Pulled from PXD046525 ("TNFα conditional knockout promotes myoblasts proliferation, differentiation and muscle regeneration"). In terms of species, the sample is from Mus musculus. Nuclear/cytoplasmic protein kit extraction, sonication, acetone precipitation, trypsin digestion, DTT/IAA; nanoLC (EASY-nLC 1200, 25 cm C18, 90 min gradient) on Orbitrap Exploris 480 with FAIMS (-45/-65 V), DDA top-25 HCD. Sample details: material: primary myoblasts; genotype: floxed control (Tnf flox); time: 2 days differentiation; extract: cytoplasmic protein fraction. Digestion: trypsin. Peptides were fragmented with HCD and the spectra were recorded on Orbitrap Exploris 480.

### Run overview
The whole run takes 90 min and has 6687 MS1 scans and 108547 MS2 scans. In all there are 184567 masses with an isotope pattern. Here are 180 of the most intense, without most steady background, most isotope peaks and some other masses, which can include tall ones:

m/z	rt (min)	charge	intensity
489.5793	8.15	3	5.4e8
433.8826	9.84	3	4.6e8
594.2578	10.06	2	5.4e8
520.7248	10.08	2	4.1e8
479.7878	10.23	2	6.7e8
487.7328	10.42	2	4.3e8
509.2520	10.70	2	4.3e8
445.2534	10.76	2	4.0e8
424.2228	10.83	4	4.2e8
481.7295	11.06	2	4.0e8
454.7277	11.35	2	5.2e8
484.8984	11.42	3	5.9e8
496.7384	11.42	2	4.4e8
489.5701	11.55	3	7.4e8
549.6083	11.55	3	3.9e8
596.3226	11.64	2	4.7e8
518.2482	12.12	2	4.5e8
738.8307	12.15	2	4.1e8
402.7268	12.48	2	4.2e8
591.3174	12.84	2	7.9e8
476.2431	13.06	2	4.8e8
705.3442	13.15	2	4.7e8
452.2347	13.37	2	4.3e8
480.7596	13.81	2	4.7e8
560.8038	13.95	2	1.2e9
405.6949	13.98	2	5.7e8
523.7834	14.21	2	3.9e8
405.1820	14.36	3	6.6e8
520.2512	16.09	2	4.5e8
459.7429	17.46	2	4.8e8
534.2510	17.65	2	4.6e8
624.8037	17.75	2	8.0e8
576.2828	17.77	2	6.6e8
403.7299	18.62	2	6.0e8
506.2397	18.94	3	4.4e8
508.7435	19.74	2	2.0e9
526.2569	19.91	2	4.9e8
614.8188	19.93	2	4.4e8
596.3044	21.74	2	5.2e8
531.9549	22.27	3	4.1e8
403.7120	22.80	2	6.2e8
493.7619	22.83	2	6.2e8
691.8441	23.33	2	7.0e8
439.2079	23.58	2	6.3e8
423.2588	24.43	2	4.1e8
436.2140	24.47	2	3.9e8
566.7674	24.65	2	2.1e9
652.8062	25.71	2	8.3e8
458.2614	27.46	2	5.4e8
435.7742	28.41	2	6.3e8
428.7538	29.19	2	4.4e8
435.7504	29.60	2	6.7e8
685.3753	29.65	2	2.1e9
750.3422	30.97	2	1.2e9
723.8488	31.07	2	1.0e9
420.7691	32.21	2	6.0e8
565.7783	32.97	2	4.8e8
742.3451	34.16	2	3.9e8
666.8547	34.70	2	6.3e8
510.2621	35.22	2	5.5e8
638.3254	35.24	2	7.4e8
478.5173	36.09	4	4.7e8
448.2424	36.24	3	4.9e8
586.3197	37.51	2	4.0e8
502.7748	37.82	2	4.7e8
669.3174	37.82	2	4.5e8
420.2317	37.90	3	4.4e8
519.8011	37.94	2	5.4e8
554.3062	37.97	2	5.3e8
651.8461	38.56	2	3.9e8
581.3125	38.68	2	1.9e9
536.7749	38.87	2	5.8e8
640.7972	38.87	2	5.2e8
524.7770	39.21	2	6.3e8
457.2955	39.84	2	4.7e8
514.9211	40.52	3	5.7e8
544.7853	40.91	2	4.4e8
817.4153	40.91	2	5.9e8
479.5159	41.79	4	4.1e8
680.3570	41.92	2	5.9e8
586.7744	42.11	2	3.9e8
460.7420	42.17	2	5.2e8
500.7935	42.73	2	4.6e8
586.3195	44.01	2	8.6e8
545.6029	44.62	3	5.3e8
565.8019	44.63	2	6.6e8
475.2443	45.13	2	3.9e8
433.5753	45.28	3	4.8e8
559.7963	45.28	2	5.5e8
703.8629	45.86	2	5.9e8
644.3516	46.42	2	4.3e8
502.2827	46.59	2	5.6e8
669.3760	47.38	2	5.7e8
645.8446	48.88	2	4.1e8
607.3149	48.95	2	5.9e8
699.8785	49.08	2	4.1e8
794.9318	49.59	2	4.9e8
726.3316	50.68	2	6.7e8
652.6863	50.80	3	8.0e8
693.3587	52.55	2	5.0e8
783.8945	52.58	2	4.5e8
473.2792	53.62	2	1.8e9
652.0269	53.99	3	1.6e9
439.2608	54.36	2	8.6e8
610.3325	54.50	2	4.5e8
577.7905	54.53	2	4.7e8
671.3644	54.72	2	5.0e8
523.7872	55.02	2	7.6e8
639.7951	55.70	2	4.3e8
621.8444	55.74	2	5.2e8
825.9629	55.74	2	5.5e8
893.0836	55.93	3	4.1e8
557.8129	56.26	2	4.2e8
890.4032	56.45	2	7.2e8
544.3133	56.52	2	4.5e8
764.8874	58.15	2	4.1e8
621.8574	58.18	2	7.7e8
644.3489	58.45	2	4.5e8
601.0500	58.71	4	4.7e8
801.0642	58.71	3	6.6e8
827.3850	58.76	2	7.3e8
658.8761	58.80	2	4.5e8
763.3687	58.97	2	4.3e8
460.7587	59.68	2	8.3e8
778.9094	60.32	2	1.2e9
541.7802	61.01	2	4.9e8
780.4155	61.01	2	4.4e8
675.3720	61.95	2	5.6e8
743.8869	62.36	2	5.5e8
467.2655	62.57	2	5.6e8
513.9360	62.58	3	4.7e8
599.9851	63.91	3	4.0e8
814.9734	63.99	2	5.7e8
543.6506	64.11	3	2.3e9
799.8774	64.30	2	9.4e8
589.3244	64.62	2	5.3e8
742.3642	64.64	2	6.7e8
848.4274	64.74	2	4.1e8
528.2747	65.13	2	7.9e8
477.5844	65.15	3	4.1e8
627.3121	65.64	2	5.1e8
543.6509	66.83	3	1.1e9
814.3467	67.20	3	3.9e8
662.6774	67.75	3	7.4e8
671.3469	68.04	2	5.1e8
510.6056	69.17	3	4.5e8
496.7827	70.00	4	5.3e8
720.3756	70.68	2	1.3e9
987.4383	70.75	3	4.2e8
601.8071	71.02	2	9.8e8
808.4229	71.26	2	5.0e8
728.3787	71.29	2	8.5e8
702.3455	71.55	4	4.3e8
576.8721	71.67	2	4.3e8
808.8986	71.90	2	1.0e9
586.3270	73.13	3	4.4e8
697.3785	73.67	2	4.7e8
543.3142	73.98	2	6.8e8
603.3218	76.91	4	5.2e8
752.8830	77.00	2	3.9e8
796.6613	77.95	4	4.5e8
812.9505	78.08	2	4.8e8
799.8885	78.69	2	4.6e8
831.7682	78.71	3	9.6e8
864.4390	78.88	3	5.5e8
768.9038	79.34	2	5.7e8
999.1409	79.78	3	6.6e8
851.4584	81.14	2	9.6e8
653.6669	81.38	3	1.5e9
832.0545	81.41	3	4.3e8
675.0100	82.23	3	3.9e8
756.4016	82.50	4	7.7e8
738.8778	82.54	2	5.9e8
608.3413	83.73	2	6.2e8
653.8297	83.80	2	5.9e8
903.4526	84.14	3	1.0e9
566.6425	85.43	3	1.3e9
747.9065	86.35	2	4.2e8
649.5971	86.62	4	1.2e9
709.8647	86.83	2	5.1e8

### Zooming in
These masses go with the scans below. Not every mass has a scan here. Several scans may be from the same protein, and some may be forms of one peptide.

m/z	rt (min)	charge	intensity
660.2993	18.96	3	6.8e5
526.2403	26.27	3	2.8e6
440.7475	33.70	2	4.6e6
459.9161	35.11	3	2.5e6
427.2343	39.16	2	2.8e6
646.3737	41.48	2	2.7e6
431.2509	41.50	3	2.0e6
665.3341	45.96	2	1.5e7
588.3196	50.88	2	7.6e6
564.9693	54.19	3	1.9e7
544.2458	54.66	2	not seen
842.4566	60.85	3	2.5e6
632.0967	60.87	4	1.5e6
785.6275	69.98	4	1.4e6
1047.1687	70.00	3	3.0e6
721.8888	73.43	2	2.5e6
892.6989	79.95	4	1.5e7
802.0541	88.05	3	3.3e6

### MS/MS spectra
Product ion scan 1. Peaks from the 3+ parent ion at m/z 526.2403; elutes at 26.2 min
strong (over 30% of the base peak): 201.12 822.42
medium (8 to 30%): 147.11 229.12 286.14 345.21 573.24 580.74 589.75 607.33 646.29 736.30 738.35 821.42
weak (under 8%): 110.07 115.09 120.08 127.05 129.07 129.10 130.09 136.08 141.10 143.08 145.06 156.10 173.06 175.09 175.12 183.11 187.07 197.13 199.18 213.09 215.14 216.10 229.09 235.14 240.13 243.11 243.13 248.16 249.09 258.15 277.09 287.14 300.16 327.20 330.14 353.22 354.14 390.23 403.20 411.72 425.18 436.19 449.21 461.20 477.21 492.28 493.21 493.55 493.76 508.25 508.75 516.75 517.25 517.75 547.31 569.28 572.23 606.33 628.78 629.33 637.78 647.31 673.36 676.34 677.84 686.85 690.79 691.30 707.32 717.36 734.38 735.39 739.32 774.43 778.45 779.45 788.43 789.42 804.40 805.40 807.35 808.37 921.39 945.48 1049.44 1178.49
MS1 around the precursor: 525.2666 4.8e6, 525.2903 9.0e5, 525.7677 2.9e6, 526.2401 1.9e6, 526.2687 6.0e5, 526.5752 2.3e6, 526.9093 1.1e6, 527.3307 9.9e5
Explained peaks:
- 147.11: y1 +K
- 436.19: y3 +C[Carbamidomethyl]E
- 573.24: y4 +H
- 736.30: y5 +Y
- 807.35: y6 +A
- 921.39: y7 +N
- 461.20: y7++
- 1049.44: y9 +GA
- 1178.49: y10 +E
- 589.75: y10++
- 646.29: y11++ +L
- 173.06: b2 +GD
- 286.14: b3 +L
- 129.10: y1-H2O
- 130.09: y1-NH3
- 580.74: y10-H2O++
- 637.78: y11-NH3++
- 145.06: a2
- 258.15: a3
- 243.11: int GAN
- 300.16: int LEG
- 110.07: imm H
- 136.08: imm Y
Sequences that fit:
- GDLLEGANAYHC[Carbamidomethyl]EK (0.99)
Probable co-eluting peptide: DISQNFPTK (2+, m/z 525.27): b2 229.12, y2 248.16, y3 345.21, y4 492.28, y5 606.33, y6 734.38, y7 821.42

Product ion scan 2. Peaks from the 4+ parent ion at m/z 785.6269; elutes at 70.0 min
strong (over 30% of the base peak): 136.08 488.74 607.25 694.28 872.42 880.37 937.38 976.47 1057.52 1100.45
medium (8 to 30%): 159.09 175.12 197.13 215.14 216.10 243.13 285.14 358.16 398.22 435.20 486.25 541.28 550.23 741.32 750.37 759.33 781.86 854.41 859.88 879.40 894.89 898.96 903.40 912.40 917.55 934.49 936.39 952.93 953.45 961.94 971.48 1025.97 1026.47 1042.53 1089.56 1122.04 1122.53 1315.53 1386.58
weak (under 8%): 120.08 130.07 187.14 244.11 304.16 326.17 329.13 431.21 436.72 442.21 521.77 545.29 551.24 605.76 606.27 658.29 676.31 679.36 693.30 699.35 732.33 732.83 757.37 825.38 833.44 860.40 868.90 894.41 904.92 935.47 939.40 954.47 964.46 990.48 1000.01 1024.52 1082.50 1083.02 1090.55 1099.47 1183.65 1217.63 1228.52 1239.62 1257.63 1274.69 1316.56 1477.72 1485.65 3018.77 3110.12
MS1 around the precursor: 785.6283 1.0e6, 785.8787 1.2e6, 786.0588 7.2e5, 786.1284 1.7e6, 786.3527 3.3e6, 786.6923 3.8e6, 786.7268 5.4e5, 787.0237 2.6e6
Explained peaks:
- 175.12: y1 +R
- 750.37: y6
- 976.47: y8 +PE
- 488.74: y8++
- 1089.56: y9 +L
- 545.29: y9++
- 1217.63: y10 +Q
- 860.40: y23+++
- 285.14: b2 +FH
- 398.22: b3 +I
- 676.31: b5 +YN[Deamidated]
- 990.48: b8 +GTR
- 732.33: b12++
- 781.86: b13++ +V
- 825.38: b14++ +S
- 868.90: b15++ +S
- 912.40: b16++ +S
- 961.94: b17++ +V
- 1025.97: b18++ +Q
- 1082.50: b19++ +L
- 431.21: y7-H2O++
- 358.16: b6-H2O++
- 859.88: b15-H2O++
- 903.40: b16-H2O++
- 952.93: b17-H2O++
- 1122.04: b20-H2O++
- 1122.53: b20-NH3++
- 120.08: imm F
- 136.08: imm Y
- 732.83: b12++ isotope
- 1026.47: b18++ isotope
Sequences that fit:
- FHIYN[Deamidated]GTRPC[Carbamidomethyl]ESVSSSVQLPEDELFAR (0.95)

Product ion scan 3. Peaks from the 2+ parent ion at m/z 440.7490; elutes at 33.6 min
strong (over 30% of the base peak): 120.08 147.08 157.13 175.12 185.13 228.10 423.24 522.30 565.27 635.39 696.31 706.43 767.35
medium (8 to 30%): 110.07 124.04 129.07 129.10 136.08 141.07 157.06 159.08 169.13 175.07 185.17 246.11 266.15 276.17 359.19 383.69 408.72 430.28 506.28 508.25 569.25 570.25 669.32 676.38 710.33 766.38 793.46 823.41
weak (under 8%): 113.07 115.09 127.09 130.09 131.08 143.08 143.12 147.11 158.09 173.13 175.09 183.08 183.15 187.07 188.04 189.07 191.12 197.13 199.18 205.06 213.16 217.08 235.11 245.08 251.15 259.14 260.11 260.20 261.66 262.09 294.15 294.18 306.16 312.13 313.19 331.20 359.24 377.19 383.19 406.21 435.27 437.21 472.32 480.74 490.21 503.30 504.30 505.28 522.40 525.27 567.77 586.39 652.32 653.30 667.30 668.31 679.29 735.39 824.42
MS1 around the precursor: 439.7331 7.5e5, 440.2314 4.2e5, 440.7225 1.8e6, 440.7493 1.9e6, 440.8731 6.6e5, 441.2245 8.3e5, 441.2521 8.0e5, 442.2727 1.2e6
Explained peaks:
- 175.12: y1 +R
- 276.17: y2 +T
- 423.24: y3 +F
- 522.30: y4 +V
- 261.66: y4++
- 635.39: y5 +L
- 706.43: y6 +A
- 793.46: y7 +S
- 175.07: b2 +SS
- 246.11: b3 +A
- 359.19: b4 +L
- 158.09: y1-NH3
- 259.14: y2-NH3
- 406.21: y3-NH3
- 504.30: y4-H2O
- 505.28: y4-NH3
- 157.06: b2-H2O
- 228.10: b3-H2O
- 147.08: a2
- 331.20: a4
- 131.08: int SA-CO
- 141.07: int SA-H2O
- 157.13: int AL-CO
- 159.08: int SA
- 185.13: int AL
- 185.17: int LV-CO
- 213.16: int LV
- 120.08: imm F
Sequences that fit:
- SSALVFTR (0.99)

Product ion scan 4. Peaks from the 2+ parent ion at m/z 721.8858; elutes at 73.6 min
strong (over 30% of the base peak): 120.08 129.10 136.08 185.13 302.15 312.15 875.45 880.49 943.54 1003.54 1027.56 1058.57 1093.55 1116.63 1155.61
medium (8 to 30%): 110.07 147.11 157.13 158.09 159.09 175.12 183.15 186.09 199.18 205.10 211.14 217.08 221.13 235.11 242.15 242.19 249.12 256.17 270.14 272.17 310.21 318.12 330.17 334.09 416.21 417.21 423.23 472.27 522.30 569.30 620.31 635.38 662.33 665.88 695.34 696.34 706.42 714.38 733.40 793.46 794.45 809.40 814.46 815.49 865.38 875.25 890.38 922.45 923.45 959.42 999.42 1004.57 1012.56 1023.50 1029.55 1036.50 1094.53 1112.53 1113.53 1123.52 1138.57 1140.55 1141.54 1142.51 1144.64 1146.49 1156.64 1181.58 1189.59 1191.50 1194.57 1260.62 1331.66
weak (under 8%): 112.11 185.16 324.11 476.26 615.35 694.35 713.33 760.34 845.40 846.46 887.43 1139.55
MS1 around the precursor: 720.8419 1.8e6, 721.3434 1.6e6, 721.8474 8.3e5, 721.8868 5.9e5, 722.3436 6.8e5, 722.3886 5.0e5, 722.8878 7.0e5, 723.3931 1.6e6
Compared with scan 3, this peptide measures about 562.27 Da heavier. The peaks in common include scan 3's y1, y3, y4, y5, y6 and y7.
Explained peaks:
- 175.12: y1 +R
- 423.23: y3 +FT
- 522.30: y4 +V
- 635.38: y5 +L
- 706.42: y6 +A
- 793.46: y7 +S
- 880.49: y8 +S
- 1027.56: y9 +F
- 1155.61: y10 +Q
- 416.21: b4
- 158.09: y1-NH3
- 1138.57: y10-NH3
- 569.30: y10-H2O++
- 270.14: b3-H2O
- 120.08: imm F
Sequences that fit:
- SSIQFSSALVFTR (0.99)

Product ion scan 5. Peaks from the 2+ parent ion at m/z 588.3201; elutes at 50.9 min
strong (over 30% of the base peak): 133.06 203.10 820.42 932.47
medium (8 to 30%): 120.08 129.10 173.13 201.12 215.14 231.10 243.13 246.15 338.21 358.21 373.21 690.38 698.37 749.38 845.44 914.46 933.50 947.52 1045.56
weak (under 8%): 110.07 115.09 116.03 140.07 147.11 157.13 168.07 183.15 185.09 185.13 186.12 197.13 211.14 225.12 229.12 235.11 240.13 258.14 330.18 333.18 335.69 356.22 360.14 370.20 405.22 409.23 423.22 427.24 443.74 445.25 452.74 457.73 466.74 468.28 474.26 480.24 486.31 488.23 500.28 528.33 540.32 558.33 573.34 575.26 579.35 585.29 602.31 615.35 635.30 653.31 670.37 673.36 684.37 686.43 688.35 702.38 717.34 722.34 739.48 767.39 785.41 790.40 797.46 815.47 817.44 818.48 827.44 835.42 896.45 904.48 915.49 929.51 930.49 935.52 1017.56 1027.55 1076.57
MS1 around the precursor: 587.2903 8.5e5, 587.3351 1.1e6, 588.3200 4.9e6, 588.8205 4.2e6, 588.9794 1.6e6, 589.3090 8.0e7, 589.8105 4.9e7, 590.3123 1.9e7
Explained peaks:
- 147.11: y1 +K
- 373.21: y3 +PE
- 474.26: y4 +T
- 602.31: y5 +Q
- 749.38: y6 +F
- 820.42: y7 +A
- 933.50: y8 +L
- 243.13: b2 +EL
- 356.22: b3 +L
- 702.38: b6 +AFQ
- 129.10: y1-H2O
- 258.14: y2-H2O
- 585.29: y5-NH3
- 915.49: y8-H2O
- 225.12: b2-H2O
- 338.21: b3-H2O
- 684.37: b6-H2O
- 215.14: a2
- 120.08: imm F
Sequences that fit:
- ELLAFQTPEK (0.99)

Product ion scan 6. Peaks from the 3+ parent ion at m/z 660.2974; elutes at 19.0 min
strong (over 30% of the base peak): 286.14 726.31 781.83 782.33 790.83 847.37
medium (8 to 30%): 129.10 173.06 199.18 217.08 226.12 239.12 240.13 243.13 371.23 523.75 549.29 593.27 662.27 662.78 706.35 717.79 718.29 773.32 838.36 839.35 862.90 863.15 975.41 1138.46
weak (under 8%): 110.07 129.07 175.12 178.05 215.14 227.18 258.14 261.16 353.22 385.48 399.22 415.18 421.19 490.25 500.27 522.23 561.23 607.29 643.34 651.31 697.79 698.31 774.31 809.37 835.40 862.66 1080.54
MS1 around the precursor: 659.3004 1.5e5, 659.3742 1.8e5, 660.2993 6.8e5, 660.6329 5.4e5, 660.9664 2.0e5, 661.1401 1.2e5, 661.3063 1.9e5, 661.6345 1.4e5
Relative to scan 1, this peptide measures about 402.17 Da heavier. The peaks in common include that scan's b2 and b3. Shifted by that mass, divided by the ion's charge: that scan's y1 to 549.29 (y4 here), y3 to 838.36 (y6 here), y4 to 975.41 (y7 here), y5 to 1138.46 (y8 here), y7++ to 662.27 (y10++ here).
Explained peaks:
- 261.16: y2 +NK
- 421.19: y3 +C[Carbamidomethyl]
- 549.29: y4 +K
- 838.36: y6 +C[Carbamidomethyl]E
- 975.41: y7 +H
- 1138.46: y8 +Y
- 662.27: y10++ +NA
- 697.79: y11++ +A
- 726.31: y12++ +G
- 790.83: y13++ +E
- 847.37: y14++ +L
- 173.06: b2 +GD
- 286.14: b3 +L
- 399.22: b4 +L
- 129.10: y1-H2O
- 561.23: y8-NH3++
- 717.79: y12-NH3++
- 781.83: y13-H2O++
- 782.33: y13-NH3++
- 258.14: a3
- 371.23: a4
- 129.07: int GA
- 199.18: int LL-CO
- 215.14: int LE-CO
- 227.18: int LL
- 243.13: int LE
- 110.07: imm H
- 662.78: y10++ isotope
Sequences that fit:
- GDLLEGANAYHC[Carbamidomethyl]EKC[Carbamidomethyl]NK (0.99)

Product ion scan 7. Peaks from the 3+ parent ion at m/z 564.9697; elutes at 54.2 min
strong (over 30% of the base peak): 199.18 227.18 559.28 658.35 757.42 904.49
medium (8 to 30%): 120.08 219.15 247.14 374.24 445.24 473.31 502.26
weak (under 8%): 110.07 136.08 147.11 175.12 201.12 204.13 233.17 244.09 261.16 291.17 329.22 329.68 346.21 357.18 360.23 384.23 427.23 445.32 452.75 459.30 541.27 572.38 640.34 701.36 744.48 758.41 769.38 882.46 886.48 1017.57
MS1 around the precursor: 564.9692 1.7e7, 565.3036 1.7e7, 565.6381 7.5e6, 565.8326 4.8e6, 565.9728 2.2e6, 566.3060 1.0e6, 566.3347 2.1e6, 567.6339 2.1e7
Explained peaks:
- 147.11: y1 +K
- 640.34: y5
- 769.38: y6 +E
- 882.46: y7 +L
- 357.18: b3 +IDQ
- 701.36: b12-NH3++
- 201.12: a2
- 559.28: precursor-NH3+++
- 110.07: imm H
Sequences that fit:
- IDQVNQLLELDHQK (0.90)
Probable co-eluting peptide: IIFVVGGPGSGK (2+, m/z 565.83): y2 204.13, b2 227.18, y3 291.17, b3 374.24, y5 445.24, b4 473.31, y6 502.26, b5 572.38, y8 658.35, y9 757.42, y10 904.49, y11 1017.57

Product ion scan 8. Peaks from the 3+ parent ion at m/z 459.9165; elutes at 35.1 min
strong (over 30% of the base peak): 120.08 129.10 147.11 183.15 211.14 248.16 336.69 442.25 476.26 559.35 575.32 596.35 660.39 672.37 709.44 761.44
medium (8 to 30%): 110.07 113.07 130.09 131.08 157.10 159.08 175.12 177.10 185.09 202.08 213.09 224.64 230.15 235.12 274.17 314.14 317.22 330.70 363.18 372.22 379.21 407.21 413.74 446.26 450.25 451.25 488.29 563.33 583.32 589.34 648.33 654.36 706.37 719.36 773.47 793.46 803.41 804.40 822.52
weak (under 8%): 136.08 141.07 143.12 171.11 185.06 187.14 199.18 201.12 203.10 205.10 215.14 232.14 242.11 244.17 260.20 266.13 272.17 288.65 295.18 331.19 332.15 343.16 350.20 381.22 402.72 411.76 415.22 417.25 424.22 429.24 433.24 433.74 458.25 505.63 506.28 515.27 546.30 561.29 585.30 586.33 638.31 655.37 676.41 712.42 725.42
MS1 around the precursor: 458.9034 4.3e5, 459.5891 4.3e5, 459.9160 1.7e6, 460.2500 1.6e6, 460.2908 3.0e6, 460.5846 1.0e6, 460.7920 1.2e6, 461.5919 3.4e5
Explained peaks:
- 175.12: y1 +R
- 417.25: y3 +IE
- 488.29: y4 +A
- 672.37: y6 +PS
- 336.69: y6++
- 803.41: y7 +M
- 235.12: b2 +PH
- 363.18: b3 +Q
- 476.26: b4 +I
- 575.32: b5 +V
- 706.37: b6 +M
- 654.36: y6-H2O
- 458.25: b4-H2O
- 379.21: int HQI
- 110.07: imm H
Sequences that fit:
- PHQIVMPSAIER (0.99)

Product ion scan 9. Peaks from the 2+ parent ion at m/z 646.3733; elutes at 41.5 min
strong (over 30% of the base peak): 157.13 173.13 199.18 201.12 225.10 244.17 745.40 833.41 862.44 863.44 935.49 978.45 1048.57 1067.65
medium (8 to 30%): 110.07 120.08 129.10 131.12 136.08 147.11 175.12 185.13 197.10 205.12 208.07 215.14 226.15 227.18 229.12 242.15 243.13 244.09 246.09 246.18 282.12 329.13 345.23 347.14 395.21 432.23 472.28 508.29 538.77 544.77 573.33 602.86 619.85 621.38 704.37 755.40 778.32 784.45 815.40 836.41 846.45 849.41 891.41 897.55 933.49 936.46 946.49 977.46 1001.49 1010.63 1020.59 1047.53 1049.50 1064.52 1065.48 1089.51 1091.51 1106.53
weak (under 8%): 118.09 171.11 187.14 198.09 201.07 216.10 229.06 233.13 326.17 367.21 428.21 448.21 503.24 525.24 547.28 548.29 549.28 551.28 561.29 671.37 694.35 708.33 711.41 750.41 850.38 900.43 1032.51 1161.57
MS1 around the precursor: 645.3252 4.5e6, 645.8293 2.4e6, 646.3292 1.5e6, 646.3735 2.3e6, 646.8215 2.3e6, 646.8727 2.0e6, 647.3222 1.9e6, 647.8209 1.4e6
Explained peaks:
- 147.11: y1 +K
- 244.17: y2 +P
- 671.37: y6
- 784.45: y7 +I
- 897.55: y8 +L
- 1010.63: y9 +L
- 1067.65: y10 +G
- 602.86: y11++ +H
- 225.10: b2 +SH
- 282.12: b3 +G
- 395.21: b4 +L
- 508.29: b5 +L
- 621.38: b6 +I
- 750.41: b7 +E
- 935.49: b9 +QG
- 1048.57: b10 +I
- 573.33: b11++ +P
- 129.10: y1-H2O
- 226.15: y2-H2O
- 197.10: a2
- 367.21: a4
- 110.07: imm H
Sequences that fit:
- SHGLLIEQGIPK (0.99)
Probable co-eluting peptide: AIQDPAFSDGIR (2+, m/z 645.33): y1 175.12, b2 185.13, y3 345.23, b4 428.21, y5 547.28, y6 694.35, y8 862.44

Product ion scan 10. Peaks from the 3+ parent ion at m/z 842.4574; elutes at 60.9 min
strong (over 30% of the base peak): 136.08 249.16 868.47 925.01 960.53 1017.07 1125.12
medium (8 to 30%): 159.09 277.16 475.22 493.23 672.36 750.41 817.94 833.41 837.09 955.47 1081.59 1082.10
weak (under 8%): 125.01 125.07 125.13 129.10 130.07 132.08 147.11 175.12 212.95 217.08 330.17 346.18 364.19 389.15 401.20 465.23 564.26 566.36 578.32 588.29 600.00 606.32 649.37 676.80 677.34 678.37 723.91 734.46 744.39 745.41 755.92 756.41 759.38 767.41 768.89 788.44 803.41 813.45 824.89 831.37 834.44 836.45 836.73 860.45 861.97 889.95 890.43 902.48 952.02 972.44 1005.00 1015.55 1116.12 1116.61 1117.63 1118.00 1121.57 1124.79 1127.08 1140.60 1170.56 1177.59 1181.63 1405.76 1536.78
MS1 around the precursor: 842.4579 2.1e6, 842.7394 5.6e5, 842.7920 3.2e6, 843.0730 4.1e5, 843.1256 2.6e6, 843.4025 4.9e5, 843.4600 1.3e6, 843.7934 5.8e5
Compared with scan 8, the neutral mass is about 1147.62 Da heavier. Recurring here: that scan's y1, y6 and y7.
Explained peaks:
- 175.12: y1 +R
- 672.36: y6
- 803.41: y7 +M
- 902.48: y8 +V
- 1015.55: y9 +I
- 767.41: y13++
- 817.94: y14++ +T
- 868.47: y15++ +T
- 925.01: y16++ +I
- 960.53: y17++ +A
- 1017.07: y18++ +I
- 1081.59: y19++ +E
- 1125.12: y20++ +S
- 750.41: y20+++
- 1181.63: y21++ +I
- 277.16: b2 +YI
- 364.19: b3 +S
- 493.23: b4 +E
- 606.32: b5 +I
- 677.34: b6 +A
- 755.92: b13++
- 861.97: b15++ +IV
- 952.02: y17-NH3++
- 1116.12: y20-H2O++
- 1116.61: y20-NH3++
- 346.18: b3-H2O
- 475.22: b4-H2O
- 249.16: a2
- 465.23: a4
- 578.32: a5
- 836.45: precursor-H2O+++
- 217.08: int SE
- 330.17: int ISE
- 401.20: int SEIA
- 136.08: imm Y
Sequences that fit:
- YISEIAITTRPHQIVMPSAIER (0.99)

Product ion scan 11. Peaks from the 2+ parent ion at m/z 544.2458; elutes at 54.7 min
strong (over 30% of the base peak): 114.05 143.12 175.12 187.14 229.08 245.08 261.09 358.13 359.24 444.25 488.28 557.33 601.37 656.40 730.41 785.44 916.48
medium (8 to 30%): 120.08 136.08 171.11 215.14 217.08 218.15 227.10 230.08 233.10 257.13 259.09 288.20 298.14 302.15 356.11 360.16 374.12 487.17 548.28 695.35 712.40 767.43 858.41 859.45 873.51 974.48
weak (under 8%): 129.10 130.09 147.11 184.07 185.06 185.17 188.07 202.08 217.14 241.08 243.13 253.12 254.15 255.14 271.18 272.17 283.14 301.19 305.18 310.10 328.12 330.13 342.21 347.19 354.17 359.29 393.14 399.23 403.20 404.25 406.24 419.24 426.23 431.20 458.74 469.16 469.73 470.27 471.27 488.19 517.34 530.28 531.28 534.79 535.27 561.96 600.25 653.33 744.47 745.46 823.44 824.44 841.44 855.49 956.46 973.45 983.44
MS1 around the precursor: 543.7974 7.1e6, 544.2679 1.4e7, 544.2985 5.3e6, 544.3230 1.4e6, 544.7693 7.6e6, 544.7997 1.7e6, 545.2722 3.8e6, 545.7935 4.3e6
Explained peaks:
- 175.12: y1 +R
- 272.17: y2 +P
- 419.24: y3 +F
- 548.28: y4 +E
- 695.35: y5 +F
- 858.41: y6 +Y
- 973.45: y7 +D
- 230.08: b2 +ND
- 393.14: b3 +Y
- 255.14: y2-NH3
- 202.08: a2
- 120.08: imm F
- 136.08: imm Y
Sequences that fit:
- NDYFEFPR (0.90)

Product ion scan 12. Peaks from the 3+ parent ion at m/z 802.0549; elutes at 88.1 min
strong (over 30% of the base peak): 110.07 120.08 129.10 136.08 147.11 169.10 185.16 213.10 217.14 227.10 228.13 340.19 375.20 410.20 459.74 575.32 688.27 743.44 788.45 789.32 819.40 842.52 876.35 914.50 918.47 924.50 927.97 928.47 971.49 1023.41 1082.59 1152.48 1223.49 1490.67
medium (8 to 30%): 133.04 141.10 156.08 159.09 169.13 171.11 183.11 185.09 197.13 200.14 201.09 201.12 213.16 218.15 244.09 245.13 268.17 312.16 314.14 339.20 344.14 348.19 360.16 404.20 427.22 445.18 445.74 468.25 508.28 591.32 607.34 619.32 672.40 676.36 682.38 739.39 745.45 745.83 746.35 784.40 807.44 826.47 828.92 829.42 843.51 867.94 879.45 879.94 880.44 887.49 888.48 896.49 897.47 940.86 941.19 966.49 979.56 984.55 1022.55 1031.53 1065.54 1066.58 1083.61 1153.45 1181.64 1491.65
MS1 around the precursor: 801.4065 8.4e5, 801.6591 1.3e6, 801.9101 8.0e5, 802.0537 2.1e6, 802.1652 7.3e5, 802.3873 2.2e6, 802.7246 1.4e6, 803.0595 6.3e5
Explained peaks: nothing assigned
Sequences that fit: unidentified

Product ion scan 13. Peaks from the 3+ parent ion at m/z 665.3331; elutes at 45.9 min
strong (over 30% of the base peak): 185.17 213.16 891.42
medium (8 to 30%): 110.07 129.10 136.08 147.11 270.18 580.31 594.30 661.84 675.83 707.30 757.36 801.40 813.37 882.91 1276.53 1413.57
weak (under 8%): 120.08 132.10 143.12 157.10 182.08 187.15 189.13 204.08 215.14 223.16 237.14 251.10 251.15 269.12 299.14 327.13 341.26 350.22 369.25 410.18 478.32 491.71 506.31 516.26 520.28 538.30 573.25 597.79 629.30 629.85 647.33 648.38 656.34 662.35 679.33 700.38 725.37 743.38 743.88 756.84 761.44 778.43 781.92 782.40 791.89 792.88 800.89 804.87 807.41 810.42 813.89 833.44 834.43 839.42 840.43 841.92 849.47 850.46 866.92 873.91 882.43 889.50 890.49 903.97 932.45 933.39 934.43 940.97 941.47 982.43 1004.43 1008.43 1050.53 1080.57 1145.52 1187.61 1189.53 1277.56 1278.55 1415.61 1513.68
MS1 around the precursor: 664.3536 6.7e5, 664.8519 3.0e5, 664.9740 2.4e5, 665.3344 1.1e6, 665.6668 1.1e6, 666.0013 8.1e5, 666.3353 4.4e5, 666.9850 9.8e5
Explained peaks:
- 182.08: y1 +Y
- 269.12: y2 +S
- 933.39: y8
- 1004.43: y9 +A
- 1276.53: y12 +SGQ
- 1413.57: y13 +H
- 707.30: y13++
- 756.84: y14++ +V
- 813.37: y15++ +L
- 891.42: y17++ +GV
- 940.97: y18++ +V
- 213.16: b2 +LV
- 270.18: b3 +G
- 369.25: b4 +V
- 700.38: b15++
- 781.92: b16++ +Y
- 251.10: y2-H2O
- 804.87: y15-NH3++
- 882.43: y17-H2O++
- 882.91: y17-NH3++
- 932.45: y18-NH3++
- 185.17: a2
- 341.26: a4
- 129.10: int VG-CO
- 157.10: int VG
- 237.14: int VH
- 299.14: int YY-CO
- 327.13: int YY
- 350.22: int LVH
- 410.18: int HSGQ
- 110.07: imm H
- 136.08: imm Y
- 941.47: y18++ isotope
Sequences that fit:
- LVGVLVHSGQASGGHYYSY (0.99)

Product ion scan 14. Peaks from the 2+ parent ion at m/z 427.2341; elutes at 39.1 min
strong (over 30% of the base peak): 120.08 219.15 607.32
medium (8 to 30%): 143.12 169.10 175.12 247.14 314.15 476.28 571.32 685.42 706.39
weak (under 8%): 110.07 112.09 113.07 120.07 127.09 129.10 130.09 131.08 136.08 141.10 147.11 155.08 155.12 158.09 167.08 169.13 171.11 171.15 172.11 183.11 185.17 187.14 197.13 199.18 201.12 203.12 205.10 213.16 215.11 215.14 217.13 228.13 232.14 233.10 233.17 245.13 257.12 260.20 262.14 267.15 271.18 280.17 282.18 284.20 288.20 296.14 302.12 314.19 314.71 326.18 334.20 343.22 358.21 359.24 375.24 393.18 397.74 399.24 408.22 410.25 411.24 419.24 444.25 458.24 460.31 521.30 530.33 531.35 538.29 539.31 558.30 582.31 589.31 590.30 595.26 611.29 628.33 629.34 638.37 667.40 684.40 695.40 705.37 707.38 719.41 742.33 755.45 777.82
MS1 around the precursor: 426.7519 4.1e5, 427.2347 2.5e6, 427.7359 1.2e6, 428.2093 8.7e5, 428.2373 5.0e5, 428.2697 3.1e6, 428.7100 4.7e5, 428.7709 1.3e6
Explained peaks:
- 175.12: y1 +R
- 288.20: y2 +L
- 375.24: y3 +S
- 476.28: y4 +T
- 607.32: y5 +M
- 706.39: y6 +V
- 247.14: b2 +FV
- 158.09: y1-NH3
- 271.18: y2-NH3
- 358.21: y3-NH3
- 589.31: y5-H2O
- 219.15: a2
- 183.11: int SL-H2O
- 201.12: int SL
- 205.10: int MT-CO
- 233.10: int MT
- 112.09: imm R-NH3
- 120.08: imm F
Sequences that fit:
- FVMTSLR (0.99)

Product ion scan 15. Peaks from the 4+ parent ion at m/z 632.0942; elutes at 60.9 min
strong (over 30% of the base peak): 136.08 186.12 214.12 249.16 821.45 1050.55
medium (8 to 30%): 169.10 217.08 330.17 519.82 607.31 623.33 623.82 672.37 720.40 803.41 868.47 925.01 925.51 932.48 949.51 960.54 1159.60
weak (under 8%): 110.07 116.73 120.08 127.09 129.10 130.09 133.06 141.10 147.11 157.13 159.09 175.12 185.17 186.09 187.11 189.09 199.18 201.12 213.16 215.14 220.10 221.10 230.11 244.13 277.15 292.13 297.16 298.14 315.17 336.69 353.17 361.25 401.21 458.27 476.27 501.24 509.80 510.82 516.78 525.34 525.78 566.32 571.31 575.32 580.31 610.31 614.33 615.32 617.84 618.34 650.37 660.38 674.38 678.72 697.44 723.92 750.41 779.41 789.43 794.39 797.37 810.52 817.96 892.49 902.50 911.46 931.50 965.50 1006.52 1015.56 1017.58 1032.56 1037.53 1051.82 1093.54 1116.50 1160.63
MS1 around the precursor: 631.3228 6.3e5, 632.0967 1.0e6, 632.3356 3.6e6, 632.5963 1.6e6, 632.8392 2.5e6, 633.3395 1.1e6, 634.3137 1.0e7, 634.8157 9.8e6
The same neutral mass as scan 10, in a different charge state and at about the same time. Shared peaks include scan 10's y6, y7, y9, y14++, y15++, y16++, y17++ and y20+++.
Explained peaks:
- 175.12: y1 +R
- 575.32: y5
- 672.37: y6 +P
- 336.69: y6++
- 803.41: y7 +M
- 1015.56: y9 +IV
- 817.96: y14++
- 868.47: y15++ +T
- 925.01: y16++ +I
- 960.54: y17++ +A
- 750.41: y20+++ +SEI
- 277.15: b2 +YI
- 566.32: b10-NH3++
- 249.16: a2
- 330.17: int ISE
- 401.21: int SEIA
- 110.07: imm H
- 136.08: imm Y
- 925.51: y16++ isotope
Sequences that fit:
- YISEIAITTRPHQIVMPSAIER (0.90)
Probable co-eluting peptide: NVTQTLMDTLK (2+, m/z 632.34): y1 147.11, b2 214.12, b3 315.17, y4 476.27, y5 607.31, y6 720.40, y7 821.45, y8 949.51, y9 1050.55

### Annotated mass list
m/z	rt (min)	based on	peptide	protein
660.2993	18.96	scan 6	GDLLEGANAYHC[Carbamidomethyl]EKC[Carbamidomethyl]NK	Usp9x
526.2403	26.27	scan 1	GDLLEGANAYHC[Carbamidomethyl]EK	Usp9x (or a close relative)
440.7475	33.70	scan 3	SSALVFTR	Glmp
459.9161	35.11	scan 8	PHQIVMPSAIER	Usp9x
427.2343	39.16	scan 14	FVMTSLR	Slc25a1
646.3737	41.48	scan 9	SHGLLIEQGIPK	Nt5c3a
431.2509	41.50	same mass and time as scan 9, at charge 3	SHGLLIEQGIPK	Nt5c3a
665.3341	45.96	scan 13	LVGVLVHSGQASGGHYYSY	Usp9x
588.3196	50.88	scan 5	ELLAFQTPEK	Usp9x
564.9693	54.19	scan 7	IDQVNQLLELDHQK	Cops2
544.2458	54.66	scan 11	NDYFEFPR	Usp9x (or a close relative)
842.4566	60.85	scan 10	YISEIAITTRPHQIVMPSAIER	Usp9x
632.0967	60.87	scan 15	YISEIAITTRPHQIVMPSAIER	Usp9x
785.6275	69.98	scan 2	FHIYN[Deamidated]GTRPC[Carbamidomethyl]ESVSSSVQLPEDELFAR	Usp9x
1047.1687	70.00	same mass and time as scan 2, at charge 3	FHIYN[Deamidated]GTRPC[Carbamidomethyl]ESVSSSVQLPEDELFAR	Usp9x
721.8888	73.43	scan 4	SSIQFSSALVFTR	Glmp
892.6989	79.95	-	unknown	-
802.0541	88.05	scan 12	unknown	-

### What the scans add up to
- Scans 1, 2, 5, 6, 8, 10, 11, 13 and 15: 8 peptides of Ubiquitin carboxyl-terminal hydrolase 9X (Usp9x, P70398). These scans cover residues 184-210, 1436-1445, 1760-1776, 1813-1820, 1865-1883 and 1968-1989 of its 2559 residues. 2 of the peptides could also come from a close relative.
- Scans 3 and 4: 2 peptides of Glycosylated lysosomal membrane protein (Glmp, Q9JHJ3). These scans cover residues 113-125 of its 404 residues.